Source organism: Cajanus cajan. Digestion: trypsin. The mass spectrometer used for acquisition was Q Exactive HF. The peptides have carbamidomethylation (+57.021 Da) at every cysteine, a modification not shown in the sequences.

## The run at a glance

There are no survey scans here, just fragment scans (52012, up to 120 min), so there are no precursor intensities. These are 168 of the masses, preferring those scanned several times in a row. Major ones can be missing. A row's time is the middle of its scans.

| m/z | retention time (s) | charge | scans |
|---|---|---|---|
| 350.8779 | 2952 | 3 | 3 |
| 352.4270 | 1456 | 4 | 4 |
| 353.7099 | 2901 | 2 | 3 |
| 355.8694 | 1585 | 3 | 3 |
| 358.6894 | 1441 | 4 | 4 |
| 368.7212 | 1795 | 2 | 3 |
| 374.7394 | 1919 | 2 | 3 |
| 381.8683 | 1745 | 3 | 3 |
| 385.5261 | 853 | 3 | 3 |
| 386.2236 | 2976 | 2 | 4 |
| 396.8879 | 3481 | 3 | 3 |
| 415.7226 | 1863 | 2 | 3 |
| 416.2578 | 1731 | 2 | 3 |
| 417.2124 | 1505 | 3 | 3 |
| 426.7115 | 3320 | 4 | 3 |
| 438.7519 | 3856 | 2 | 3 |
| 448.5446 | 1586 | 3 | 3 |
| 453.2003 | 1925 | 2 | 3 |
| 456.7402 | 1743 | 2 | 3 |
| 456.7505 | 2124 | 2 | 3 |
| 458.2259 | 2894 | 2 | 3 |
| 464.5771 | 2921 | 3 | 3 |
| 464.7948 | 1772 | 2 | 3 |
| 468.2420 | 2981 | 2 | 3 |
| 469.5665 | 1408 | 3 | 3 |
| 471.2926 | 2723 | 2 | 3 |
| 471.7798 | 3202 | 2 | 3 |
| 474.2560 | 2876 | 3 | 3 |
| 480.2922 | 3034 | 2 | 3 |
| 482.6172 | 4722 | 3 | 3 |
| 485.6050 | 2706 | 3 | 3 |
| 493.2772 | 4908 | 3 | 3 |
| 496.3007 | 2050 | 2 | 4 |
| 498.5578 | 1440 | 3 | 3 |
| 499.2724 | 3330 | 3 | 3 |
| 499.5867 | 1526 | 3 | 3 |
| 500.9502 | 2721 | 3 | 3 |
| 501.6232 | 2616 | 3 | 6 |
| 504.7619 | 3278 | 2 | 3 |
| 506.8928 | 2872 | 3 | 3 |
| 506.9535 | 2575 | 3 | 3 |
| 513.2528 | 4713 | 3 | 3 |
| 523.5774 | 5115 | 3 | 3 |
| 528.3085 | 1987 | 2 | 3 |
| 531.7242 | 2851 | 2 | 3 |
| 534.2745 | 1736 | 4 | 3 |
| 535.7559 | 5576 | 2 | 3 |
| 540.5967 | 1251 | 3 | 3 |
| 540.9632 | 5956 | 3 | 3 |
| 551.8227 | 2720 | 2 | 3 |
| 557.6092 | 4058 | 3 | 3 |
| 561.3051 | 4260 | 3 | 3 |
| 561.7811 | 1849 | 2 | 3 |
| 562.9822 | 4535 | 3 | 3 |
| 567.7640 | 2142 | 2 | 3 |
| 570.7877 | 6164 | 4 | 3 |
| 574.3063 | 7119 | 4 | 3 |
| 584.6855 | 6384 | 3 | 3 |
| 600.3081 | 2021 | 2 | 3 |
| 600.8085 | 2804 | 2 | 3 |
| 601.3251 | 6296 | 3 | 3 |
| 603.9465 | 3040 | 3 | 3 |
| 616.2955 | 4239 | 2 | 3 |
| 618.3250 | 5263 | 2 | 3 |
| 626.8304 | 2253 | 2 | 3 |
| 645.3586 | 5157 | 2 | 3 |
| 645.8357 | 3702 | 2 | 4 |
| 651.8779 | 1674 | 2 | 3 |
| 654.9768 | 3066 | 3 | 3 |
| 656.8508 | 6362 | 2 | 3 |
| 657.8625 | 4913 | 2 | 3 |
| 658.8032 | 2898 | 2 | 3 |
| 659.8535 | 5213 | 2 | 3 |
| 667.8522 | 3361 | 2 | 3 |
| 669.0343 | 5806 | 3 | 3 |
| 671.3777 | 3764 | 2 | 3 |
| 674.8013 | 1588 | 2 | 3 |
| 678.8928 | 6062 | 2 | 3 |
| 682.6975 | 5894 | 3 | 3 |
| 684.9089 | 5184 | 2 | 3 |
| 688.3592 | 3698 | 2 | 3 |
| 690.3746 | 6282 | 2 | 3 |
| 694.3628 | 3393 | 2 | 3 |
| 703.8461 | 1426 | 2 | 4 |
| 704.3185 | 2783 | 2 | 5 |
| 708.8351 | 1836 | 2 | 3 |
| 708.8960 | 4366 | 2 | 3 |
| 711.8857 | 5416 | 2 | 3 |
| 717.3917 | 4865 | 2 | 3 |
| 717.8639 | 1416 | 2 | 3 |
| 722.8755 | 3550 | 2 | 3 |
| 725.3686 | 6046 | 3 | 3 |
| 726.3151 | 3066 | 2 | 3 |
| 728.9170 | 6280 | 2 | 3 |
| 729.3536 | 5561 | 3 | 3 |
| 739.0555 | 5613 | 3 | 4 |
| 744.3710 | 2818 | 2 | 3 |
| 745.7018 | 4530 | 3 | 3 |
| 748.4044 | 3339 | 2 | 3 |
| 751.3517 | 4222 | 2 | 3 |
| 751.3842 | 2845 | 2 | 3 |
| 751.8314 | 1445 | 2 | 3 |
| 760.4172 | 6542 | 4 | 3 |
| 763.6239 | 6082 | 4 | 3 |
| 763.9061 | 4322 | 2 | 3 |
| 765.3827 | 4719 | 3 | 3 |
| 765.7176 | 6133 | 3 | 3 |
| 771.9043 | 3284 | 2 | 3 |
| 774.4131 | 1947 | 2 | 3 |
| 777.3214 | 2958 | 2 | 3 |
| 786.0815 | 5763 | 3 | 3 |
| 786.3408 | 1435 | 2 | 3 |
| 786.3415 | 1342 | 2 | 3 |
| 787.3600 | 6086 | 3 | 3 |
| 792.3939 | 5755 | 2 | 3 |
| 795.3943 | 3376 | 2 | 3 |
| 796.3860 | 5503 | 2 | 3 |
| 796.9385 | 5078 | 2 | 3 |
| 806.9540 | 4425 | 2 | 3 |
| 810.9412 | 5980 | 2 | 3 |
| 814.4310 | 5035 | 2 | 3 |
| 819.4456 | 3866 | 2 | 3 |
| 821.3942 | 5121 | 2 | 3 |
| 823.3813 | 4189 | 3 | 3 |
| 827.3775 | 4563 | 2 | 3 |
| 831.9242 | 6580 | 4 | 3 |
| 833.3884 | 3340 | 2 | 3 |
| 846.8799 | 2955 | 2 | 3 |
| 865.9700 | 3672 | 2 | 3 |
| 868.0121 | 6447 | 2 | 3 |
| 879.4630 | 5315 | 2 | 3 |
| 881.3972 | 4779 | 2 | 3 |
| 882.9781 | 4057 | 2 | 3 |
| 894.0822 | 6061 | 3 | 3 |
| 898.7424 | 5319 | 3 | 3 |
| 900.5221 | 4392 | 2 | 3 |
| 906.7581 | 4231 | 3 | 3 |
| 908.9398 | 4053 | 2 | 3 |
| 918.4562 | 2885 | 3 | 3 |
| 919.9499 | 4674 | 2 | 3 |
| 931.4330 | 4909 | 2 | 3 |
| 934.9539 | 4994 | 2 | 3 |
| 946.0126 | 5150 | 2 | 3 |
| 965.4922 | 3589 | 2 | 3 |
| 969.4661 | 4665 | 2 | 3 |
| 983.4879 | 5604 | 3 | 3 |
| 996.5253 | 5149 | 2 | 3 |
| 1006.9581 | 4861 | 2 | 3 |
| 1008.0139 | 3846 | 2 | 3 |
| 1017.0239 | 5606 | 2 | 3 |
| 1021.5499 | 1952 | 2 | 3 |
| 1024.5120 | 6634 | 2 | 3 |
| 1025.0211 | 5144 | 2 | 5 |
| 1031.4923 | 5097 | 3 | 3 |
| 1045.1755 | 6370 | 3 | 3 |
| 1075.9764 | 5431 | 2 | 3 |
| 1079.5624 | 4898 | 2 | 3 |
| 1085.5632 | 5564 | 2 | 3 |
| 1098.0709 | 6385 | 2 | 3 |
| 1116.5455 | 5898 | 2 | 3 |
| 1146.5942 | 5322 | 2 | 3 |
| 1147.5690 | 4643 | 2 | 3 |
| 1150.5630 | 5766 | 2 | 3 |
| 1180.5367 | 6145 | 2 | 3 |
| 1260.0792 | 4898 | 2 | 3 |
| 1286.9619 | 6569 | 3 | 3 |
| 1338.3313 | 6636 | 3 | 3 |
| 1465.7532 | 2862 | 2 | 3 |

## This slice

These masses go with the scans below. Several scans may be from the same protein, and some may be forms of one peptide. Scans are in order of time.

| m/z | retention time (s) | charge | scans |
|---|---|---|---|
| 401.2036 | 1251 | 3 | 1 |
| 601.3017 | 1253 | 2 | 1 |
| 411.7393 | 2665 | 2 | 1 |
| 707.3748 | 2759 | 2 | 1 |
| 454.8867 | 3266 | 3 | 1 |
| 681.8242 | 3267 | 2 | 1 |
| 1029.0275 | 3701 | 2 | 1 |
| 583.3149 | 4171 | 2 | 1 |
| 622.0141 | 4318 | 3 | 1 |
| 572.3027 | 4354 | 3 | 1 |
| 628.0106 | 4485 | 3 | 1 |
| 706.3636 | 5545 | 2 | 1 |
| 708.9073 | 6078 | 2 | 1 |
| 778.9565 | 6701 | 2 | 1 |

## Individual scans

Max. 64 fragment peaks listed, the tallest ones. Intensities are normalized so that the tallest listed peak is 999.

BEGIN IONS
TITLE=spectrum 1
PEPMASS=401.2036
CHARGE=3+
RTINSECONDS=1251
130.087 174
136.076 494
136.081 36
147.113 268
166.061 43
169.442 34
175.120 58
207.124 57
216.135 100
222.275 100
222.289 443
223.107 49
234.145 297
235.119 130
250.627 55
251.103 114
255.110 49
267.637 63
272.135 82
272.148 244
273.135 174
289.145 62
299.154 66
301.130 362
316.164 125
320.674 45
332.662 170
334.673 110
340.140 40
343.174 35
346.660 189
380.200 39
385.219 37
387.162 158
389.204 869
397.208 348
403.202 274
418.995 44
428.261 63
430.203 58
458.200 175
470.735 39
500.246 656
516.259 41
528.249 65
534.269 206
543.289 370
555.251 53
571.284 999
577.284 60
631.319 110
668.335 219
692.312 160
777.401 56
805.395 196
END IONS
Peak assignments:
mz,ion
147.113,y1 +K
234.145,y2 +S
397.208,y3 +Y
534.269,y4 +H
267.637,y4²⁺
631.319,y5 +P
316.164,y5²⁺
273.135,y7³⁺ +DA
385.219,b3 +LDR
500.246,b4 +D
250.627,b4²⁺
571.284,b5 +A
668.335,b6 +P
334.673,b6²⁺
805.395,b7 +H
403.202,b7²⁺
528.249,b9²⁺ +YS
130.087,y1-NH3
216.135,y2-H2O
516.259,y4-H2O
543.289,a5
777.401,a7
207.124,PH-CO internal
223.107,YS-CO internal
235.119,PH internal
251.103,YS internal
272.135,DR internal
301.130,HY internal
343.174,RDA internal
387.162,DRD internal
458.200,DRDA internal
136.076,Y immonium
Peptide matches:
1. LDRDAPHYSK - very strong, 99%
Protein: Pro-apoptotic serine protease NMA111 (KK1_020135, A0A151U9E2)

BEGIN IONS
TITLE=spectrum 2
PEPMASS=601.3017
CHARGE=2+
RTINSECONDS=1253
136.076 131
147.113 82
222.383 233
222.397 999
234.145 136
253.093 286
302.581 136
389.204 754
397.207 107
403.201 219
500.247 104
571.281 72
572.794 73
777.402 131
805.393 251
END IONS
Same neutral mass as scan 1, in a different charge state and at about the same time. Shared peaks include that scan's b4, b5, b7, b7²⁺, y1, y2 and y3.
Peak assignments:
mz,ion
147.113,y1 +K
234.145,y2 +S
397.207,y3 +Y
500.247,b4
571.281,b5 +A
805.393,b7 +PH
403.201,b7²⁺
777.402,a7
136.076,Y immonium
Peptide matches:
1. LDRDAPHYSK - very strong, 99%
Protein: Pro-apoptotic serine protease NMA111 (KK1_020135, A0A151U9E2)

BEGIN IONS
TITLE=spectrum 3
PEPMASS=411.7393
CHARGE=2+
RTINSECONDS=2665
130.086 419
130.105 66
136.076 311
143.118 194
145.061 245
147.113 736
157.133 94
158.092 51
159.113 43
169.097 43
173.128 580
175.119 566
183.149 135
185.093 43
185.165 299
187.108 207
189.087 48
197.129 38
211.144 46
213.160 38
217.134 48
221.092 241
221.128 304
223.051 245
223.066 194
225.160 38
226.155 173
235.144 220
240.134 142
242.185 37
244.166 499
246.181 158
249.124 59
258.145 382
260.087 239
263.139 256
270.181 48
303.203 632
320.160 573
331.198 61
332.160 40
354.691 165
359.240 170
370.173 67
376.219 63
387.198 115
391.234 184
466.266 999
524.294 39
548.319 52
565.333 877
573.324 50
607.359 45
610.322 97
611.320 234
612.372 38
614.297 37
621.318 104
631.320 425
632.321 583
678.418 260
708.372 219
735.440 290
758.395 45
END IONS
Peak assignments:
mz,ion
147.113,y1 +K
246.181,y2 +V
303.203,y3 +G
466.266,y4 +Y
565.333,y5 +V
678.418,y6 +L
735.440,y7 +G
145.061,b2 +SG
258.145,b3 +L
130.086,y1-NH3
331.198,y6-NH3²⁺
240.134,b3-H2O
270.181,GLV internal
320.160,VYG internal
136.076,Y immonium
Peptide matches:
1. SGLVYGVK - very strong, 99%
Protein: Dihydroorotase, mitochondrial (KK1_033946, A0A151RPT5)

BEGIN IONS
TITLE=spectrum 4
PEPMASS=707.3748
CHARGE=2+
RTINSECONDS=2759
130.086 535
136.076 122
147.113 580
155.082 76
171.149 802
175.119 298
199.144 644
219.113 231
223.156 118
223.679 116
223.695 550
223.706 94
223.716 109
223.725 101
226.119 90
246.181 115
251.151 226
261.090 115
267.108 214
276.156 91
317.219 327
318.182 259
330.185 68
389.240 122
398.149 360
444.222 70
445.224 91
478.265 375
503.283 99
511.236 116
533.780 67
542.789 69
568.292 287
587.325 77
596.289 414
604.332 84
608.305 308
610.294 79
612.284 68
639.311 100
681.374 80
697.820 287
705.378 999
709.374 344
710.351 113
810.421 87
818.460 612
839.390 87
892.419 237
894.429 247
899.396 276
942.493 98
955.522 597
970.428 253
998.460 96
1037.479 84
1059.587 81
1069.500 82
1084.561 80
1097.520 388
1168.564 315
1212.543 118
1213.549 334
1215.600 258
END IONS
Peak assignments:
mz,ion
147.113,y1 +K
246.181,y2 +V
317.219,y3 +A
503.283,y5 +AD
604.332,y6 +T
705.378,y7 +T
818.460,y8 +I
955.522,y9 +H
478.265,y9²⁺
1084.561,y10 +E
542.789,y10²⁺
1215.600,y11 +M
608.305,y11²⁺
199.144,b2 +VV
330.185,b3 +M
596.289,b5 +EH
709.374,b6 +I
810.421,b7 +T
1097.520,b10 +TAD
1168.564,b11 +A
130.086,y1-NH3
533.780,y10-H2O²⁺
171.149,a2
568.292,a5
681.374,a6
223.156,HI-CO internal
251.151,HI internal
261.090,ME internal
267.108,EH internal
398.149,MEH internal
511.236,MEHI internal
Peptide matches:
1. VVMEHITTADAVK - very strong, 99%
Protein: Dihydroorotase, mitochondrial (KK1_033946, A0A151RPT5)

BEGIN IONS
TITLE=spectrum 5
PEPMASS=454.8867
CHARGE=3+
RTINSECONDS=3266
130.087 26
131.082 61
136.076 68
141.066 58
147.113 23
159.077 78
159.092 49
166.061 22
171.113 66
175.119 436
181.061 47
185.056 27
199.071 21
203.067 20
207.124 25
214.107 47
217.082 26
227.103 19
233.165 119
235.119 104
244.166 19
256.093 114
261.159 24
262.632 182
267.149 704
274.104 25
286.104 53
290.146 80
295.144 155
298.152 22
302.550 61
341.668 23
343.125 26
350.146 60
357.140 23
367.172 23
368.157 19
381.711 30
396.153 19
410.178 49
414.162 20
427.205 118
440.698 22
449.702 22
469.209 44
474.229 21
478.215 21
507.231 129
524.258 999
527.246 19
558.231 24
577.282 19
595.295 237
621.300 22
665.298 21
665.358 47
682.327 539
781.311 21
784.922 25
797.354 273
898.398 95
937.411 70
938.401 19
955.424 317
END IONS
Peak assignments:
mz,ion
175.119,y1 +R
290.146,y2 +D
427.205,y3 +H
214.107,y3²⁺
524.258,y4 +P
262.632,y4²⁺
595.295,y5 +A
298.152,y5²⁺
682.327,y6 +S
341.668,y6²⁺
797.354,y7 +D
898.398,y8 +T
449.702,y8²⁺
955.424,y9 +G
478.215,y9²⁺
295.144,b2 +FF
410.178,y3-NH3
507.231,y4-NH3
577.282,y5-H2O
665.298,y6-NH3
440.698,y8-H2O²⁺
937.411,y9-H2O
938.401,y9-NH3
469.209,y9-H2O²⁺
267.149,a2
131.082,GT-CO internal
141.066,GT-H2O internal
159.077,GT internal
171.113,LG internal
185.056,DS-H2O internal
199.071,TD-H2O internal
203.067,DS internal
207.124,PH-CO internal
217.082,TD internal
233.165,FL-CO internal
235.119,PH internal
256.093,GTD-H2O internal
261.159,FL internal
274.104,GTD internal
350.146,PHD internal
Peptide matches:
1. FFLGTDSAPHDR - very strong, 99%
Protein: Dihydroorotase, mitochondrial (KK1_033946, A0A151RPT5)

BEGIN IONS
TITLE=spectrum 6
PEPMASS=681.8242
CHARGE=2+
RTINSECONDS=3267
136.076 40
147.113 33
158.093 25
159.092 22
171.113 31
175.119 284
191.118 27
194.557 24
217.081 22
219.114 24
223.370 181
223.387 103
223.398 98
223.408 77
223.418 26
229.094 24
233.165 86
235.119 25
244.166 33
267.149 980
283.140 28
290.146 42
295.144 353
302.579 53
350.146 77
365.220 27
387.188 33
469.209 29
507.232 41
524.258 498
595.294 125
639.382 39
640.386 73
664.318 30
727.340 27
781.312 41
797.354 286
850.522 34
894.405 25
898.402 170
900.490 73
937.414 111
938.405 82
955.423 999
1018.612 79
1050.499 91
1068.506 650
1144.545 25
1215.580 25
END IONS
The same neutral mass as scan 5, in a different charge state and at about the same time. Recurring here: that scan's b2, y1, y2, y4, y5, y7, y8 and y9.
Peak assignments:
mz,ion
175.119,y1 +R
290.146,y2 +D
524.258,y4 +PH
595.294,y5 +A
797.354,y7 +DS
898.402,y8 +T
955.423,y9 +G
1068.506,y10 +L
1215.580,y11 +F
295.144,b2 +FF
158.093,y1-NH3
507.232,y4-NH3
664.318,y6-H2O
937.414,y9-H2O
938.405,y9-NH3
469.209,y9-H2O²⁺
1050.499,y10-H2O
267.149,a2
171.113,LG internal
217.081,TD internal
235.119,PH internal
350.146,PHD internal
387.188,LGTD internal
Peptide matches:
1. FFLGTDSAPHDR - very strong, 99%
Protein: Dihydroorotase, mitochondrial (KK1_033946, A0A151RPT5)

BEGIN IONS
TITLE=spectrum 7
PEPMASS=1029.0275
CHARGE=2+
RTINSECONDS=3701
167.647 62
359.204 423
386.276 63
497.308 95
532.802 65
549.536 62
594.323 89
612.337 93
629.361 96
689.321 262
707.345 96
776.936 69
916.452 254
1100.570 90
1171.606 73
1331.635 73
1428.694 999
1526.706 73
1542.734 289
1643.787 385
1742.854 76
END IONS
Peak assignments:
mz,ion
359.204,y3 +SPR
689.321,y7
916.452,y9 +NI
1100.570,y11 +AL
1171.606,y12 +A
1331.635,y13 +C
1428.694,y14 +P
1542.734,y15 +N
1643.787,y16 +T
1742.854,y17 +V
629.361,b6
497.308,b5-H2O
612.337,b6-NH3
Peptide matches:
1. KSVVTNPCAALNIGSADSPR - very strong, 99%
Protein: Pro-apoptotic serine protease NMA111 (KK1_020135, A0A151U9E2)

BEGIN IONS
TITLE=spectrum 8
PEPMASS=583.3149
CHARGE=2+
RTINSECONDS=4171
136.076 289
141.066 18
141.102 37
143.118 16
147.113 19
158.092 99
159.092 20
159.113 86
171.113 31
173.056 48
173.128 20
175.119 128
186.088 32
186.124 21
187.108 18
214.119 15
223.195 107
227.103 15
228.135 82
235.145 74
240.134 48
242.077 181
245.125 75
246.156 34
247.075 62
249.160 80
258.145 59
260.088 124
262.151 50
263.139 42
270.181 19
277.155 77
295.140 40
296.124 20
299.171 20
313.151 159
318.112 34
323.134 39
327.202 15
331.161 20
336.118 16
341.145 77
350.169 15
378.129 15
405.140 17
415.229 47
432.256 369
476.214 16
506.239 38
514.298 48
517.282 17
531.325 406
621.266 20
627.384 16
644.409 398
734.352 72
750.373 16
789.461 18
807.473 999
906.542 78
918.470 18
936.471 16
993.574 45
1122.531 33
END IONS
Peak assignments:
mz,ion
175.119,y1 +R
262.151,y2 +S
432.256,y4 +GL
531.325,y5 +V
644.409,y6 +L
807.473,y7 +Y
906.542,y8 +V
993.574,y9 +S
173.056,b2 +GD
260.088,b3 +S
158.092,y1-NH3
245.125,y2-NH3
415.229,y4-NH3
514.298,y5-NH3
627.384,y6-NH3
789.461,y7-H2O
242.077,b3-H2O
341.145,b4-H2O
143.118,GL-CO internal
159.113,SV-CO internal
171.113,GL internal
187.108,SV internal
235.145,VY-CO internal
240.134,GLS-H2O internal
249.160,YL-CO internal
258.145,GLS internal
263.139,VY internal
270.181,LVG internal
277.155,YL internal
350.169,SVY internal
136.076,Y immonium
Peptide matches:
1. GDSVYLVGLSR - very strong, 99%
Protein: Pro-apoptotic serine protease NMA111 (KK1_020135, A0A151U9E2)

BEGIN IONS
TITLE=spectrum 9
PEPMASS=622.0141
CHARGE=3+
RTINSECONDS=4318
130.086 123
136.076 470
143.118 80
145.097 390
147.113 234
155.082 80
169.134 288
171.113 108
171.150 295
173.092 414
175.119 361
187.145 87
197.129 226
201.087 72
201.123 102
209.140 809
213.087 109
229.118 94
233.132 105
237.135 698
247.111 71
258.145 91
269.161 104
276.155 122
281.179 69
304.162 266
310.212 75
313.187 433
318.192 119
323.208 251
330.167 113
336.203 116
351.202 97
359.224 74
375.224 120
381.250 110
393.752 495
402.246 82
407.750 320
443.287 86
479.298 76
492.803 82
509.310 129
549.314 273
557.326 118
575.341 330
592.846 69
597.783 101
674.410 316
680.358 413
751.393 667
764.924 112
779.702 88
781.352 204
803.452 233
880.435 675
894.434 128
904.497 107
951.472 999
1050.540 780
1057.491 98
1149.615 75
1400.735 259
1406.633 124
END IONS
Peak assignments:
mz,ion
175.119,y1 +R
402.246,y3 +LN
549.314,y4 +F
680.358,y5 +M
751.393,y6 +A
880.435,y7 +E
951.472,y8 +A
1050.540,y9 +V
1149.615,y10 +V
1400.735,y13 +PGP
764.924,y14²⁺ +K
237.135,b2 +HV
336.203,b3 +V
281.179,b5²⁺ +KP
407.750,b8²⁺ +GPV
492.803,b10²⁺ +VA
557.326,b11²⁺ +E
592.846,b12²⁺ +A
318.192,b3-H2O
209.140,a2
143.118,VA-CO internal
155.082,PG internal
169.134,PV-CO internal
171.113,VA internal
173.092,AE-CO internal
197.129,PV internal
201.087,AE internal
351.202,PGPV internal
Peptide matches:
1. HVVKPGPVVAEAMFLNR - very strong, 99%
Protein: Pro-apoptotic serine protease NMA111 (KK1_020135, A0A151U9E2)

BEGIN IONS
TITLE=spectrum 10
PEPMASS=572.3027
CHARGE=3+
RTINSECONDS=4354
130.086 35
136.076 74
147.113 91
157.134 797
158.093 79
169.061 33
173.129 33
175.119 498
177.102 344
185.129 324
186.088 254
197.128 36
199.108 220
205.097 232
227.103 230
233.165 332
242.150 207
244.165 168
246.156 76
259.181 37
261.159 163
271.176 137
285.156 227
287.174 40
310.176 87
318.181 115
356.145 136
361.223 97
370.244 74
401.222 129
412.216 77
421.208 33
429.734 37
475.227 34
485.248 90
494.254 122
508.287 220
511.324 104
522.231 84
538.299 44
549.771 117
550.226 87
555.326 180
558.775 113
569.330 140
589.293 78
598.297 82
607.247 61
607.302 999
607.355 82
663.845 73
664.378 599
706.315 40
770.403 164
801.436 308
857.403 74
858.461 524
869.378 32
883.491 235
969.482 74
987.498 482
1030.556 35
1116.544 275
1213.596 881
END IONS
Peak assignments:
mz,ion
175.119,y1 +R
246.156,y2 +A
508.287,y4 +YV
607.355,y5 +V
664.378,y6 +G
801.436,y7 +H
401.222,y7²⁺
858.461,y8 +G
429.734,y8²⁺
987.498,y9 +E
494.254,y9²⁺
1116.544,y10 +E
558.775,y10²⁺
1213.596,y11 +P
607.302,y11²⁺
663.845,y12²⁺ +L
185.129,b2 +AL
242.150,b3 +G
158.093,y1-NH3
969.482,y9-H2O
485.248,y9-H2O²⁺
549.771,y10-H2O²⁺
598.297,y11-H2O²⁺
157.134,a2
177.102,GF-CO internal
199.108,PE-CO internal
205.097,GF internal
227.103,PE internal
233.165,FL-CO internal
261.159,FL internal
318.181,LGF internal
356.145,PEE internal
550.226,PEEGH internal
607.247,PEEGHG internal
136.076,Y immonium
Peptide matches:
1. ALGFLPEEGHGVYVAR - very strong, 99%
Protein: Pro-apoptotic serine protease NMA111 (KK1_020135, A0A151U9E2)

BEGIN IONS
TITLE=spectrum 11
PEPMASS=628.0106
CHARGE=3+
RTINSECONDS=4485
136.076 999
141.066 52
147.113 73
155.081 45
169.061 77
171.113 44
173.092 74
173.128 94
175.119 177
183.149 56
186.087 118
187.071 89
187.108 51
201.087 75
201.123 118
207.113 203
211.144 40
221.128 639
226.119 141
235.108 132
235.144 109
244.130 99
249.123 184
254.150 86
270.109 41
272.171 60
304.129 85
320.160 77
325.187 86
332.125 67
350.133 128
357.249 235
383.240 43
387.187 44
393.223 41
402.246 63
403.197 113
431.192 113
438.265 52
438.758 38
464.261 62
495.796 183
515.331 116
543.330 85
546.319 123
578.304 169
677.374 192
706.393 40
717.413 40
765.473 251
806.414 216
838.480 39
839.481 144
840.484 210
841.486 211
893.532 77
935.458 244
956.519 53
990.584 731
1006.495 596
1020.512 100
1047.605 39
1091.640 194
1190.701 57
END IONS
Peak assignments:
mz,ion
175.119,y1 +R
402.246,y3 +LN
515.331,y4 +L
765.473,y6 +HL
383.240,y6²⁺
893.532,y7 +Q
990.584,y8 +P
495.796,y8²⁺
1091.640,y9 +T
546.319,y9²⁺
1190.701,y10 +V
717.413,y13²⁺ +AAT
187.071,b2 +EG
350.133,b3 +Y
438.758,y7-NH3²⁺
839.481,y15-H2O²⁺
169.061,b2-H2O
332.125,b3-H2O
431.192,b4-H2O
155.081,AT-H2O internal
171.113,VA internal
173.092,AT internal
173.128,TV-CO internal
201.123,TV internal
226.119,PQ internal
244.130,AAT internal
320.160,GYV internal
136.076,Y immonium
Peptide matches:
1. EGYVAATVTPQHLLLNR - very strong, 99%
Protein: Dihydroorotase, mitochondrial (KK1_033946, A0A151RPT5)

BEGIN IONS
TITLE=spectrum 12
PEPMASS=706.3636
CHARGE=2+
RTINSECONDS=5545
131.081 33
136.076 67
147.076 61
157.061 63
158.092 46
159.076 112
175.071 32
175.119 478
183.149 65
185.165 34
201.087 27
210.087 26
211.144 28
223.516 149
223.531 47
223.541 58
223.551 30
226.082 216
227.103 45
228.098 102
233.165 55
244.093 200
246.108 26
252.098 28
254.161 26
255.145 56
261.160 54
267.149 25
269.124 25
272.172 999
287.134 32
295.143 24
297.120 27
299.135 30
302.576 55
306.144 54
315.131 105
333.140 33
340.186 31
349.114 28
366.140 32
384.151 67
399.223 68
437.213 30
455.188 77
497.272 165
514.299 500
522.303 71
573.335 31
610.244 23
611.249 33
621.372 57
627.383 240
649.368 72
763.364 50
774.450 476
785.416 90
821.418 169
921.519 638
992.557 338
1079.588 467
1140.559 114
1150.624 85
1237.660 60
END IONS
Peak assignments:
mz,ion
175.119,y1 +R
514.299,y4 +PLE
627.383,y5 +L
774.450,y6 +F
921.519,y7 +F
992.557,y8 +A
1079.588,y9 +S
1150.624,y10 +A
1237.660,y11 +S
175.071,b2 +SS
333.140,b4 +SA
158.092,y1-NH3
287.134,y2-NH3
497.272,y4-NH3
157.061,b2-H2O
244.093,b3-H2O
315.131,b4-H2O
147.076,a2
131.081,SA-CO internal
159.076,SA internal
183.149,LP-CO internal
211.144,LP internal
228.098,SSA-H2O internal
233.165,FL-CO internal
246.108,SSA internal
261.160,FL internal
267.149,FF-CO internal
295.143,FF internal
306.144,SAF internal
340.186,PLE internal
Peptide matches:
1. SSSASAFFLPLER - very strong, 99%
Protein: Pro-apoptotic serine protease NMA111 (KK1_020135, A0A151U9E2)

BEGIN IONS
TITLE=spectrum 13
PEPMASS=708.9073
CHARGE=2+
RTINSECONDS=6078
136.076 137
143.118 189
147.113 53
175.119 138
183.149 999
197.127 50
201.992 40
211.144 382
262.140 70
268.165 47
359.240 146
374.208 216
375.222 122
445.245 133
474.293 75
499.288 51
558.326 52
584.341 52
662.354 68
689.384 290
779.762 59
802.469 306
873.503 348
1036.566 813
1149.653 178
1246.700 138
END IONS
Peak assignments:
mz,ion
147.113,y1 +K
262.140,y2 +D
375.222,y3 +L
474.293,y4 +V
689.384,y6 +SQ
802.469,y7 +I
873.503,y8 +A
1036.566,y9 +Y
1149.653,y10 +I
1246.700,y11 +P
268.165,b3 +GIP
584.341,y5-H2O
143.118,a2
183.149,IP-CO internal
211.144,IP internal
374.208,PIY internal
445.245,PIYA internal
558.326,PIYAI internal
136.076,Y immonium
Peptide matches:
1. GIPIYAISQVLDK - very strong, 99%
Protein: Pro-apoptotic serine protease NMA111 (KK1_020135, A0A151U9E2)

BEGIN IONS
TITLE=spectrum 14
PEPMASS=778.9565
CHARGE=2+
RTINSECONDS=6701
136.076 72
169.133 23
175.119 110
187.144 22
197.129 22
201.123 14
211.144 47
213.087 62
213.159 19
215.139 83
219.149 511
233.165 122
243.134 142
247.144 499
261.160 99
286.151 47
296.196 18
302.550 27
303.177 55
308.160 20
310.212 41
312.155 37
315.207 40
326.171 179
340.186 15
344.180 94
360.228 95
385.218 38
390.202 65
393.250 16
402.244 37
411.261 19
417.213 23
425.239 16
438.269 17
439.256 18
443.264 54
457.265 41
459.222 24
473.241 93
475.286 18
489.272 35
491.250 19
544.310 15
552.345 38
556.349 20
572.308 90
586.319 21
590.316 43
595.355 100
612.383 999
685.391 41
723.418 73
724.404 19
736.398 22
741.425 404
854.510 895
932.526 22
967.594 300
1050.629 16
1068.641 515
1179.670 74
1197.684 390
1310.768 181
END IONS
Peak assignments:
mz,ion
175.119,y1 +R
303.177,y2 +Q
402.244,y3 +V
612.383,y5 +PL
741.425,y6 +E
854.510,y7 +L
967.594,y8 +I
1068.641,y9 +T
1197.684,y10 +E
1310.768,y11 +I
247.144,b2 +VF
360.228,b3 +I
489.272,b4 +E
590.316,b5 +T
286.151,y2-NH3
385.218,y3-NH3
595.355,y5-NH3
723.418,y6-H2O
724.404,y6-NH3
1050.629,y9-H2O
1179.670,y10-H2O
572.308,b5-H2O
685.391,b6-H2O
219.149,a2
187.144,TI-CO internal
197.129,TI-H2O internal
211.144,PL internal
213.159,LV internal
215.139,TI internal
233.165,FI-CO internal
243.134,IE internal
261.160,FI internal
310.212,PLV internal
326.171,IET-H2O internal
340.186,LEP internal
344.180,IET internal
390.202,FIE internal
438.269,PLVQ internal
439.256,EPLV internal
457.265,IETI internal
491.250,FIET internal
Peptide matches:
1. VFIETILEPLVQR - very strong, 99%
Protein: Dihydroorotase, mitochondrial (KK1_033946, A0A151RPT5)

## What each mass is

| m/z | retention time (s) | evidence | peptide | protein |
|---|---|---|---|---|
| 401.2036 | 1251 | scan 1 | LDRDAPHYSK | Pro-apoptotic serine protease NMA111 (A0A151U9E2) |
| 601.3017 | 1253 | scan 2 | LDRDAPHYSK | Pro-apoptotic serine protease NMA111 (A0A151U9E2) |
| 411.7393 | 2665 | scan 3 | SGLVYGVK | Dihydroorotase, mitochondrial (A0A151RPT5) |
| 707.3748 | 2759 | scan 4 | VVMEHITTADAVK | Dihydroorotase, mitochondrial (A0A151RPT5) |
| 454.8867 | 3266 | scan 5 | FFLGTDSAPHDR | Dihydroorotase, mitochondrial (A0A151RPT5) |
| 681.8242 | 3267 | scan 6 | FFLGTDSAPHDR | Dihydroorotase, mitochondrial (A0A151RPT5) |
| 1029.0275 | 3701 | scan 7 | KSVVTNPCAALNIGSADSPR | Pro-apoptotic serine protease NMA111 (A0A151U9E2) |
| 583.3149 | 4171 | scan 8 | GDSVYLVGLSR | Pro-apoptotic serine protease NMA111 (A0A151U9E2) |
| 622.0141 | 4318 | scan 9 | HVVKPGPVVAEAMFLNR | Pro-apoptotic serine protease NMA111 (A0A151U9E2) |
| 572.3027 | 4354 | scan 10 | ALGFLPEEGHGVYVAR | Pro-apoptotic serine protease NMA111 (A0A151U9E2) |
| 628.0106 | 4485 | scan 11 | EGYVAATVTPQHLLLNR | Dihydroorotase, mitochondrial (A0A151RPT5) |
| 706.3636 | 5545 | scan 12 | SSSASAFFLPLER | Pro-apoptotic serine protease NMA111 (A0A151U9E2) |
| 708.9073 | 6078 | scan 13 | GIPIYAISQVLDK | Pro-apoptotic serine protease NMA111 (A0A151U9E2) |
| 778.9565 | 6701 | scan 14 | VFIETILEPLVQR | Dihydroorotase, mitochondrial (A0A151RPT5) |

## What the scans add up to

- Scans 1, 2, 7, 8, 9, 10, 12 and 13: 7 peptides of Pro-apoptotic serine protease NMA111 (KK1_020135, A0A151U9E2). These scans cover residues 91-107, 175-184, 226-238, 674-684, 692-711, 767-779 and 937-952 of its 1047 residues.
- Scans 3, 4, 5, 6, 11 and 14: 5 peptides of Dihydroorotase, mitochondrial (KK1_033946, A0A151RPT5). These scans cover residues 94-101, 155-167, 173-185, 192-208 and 246-257 of its 349 residues.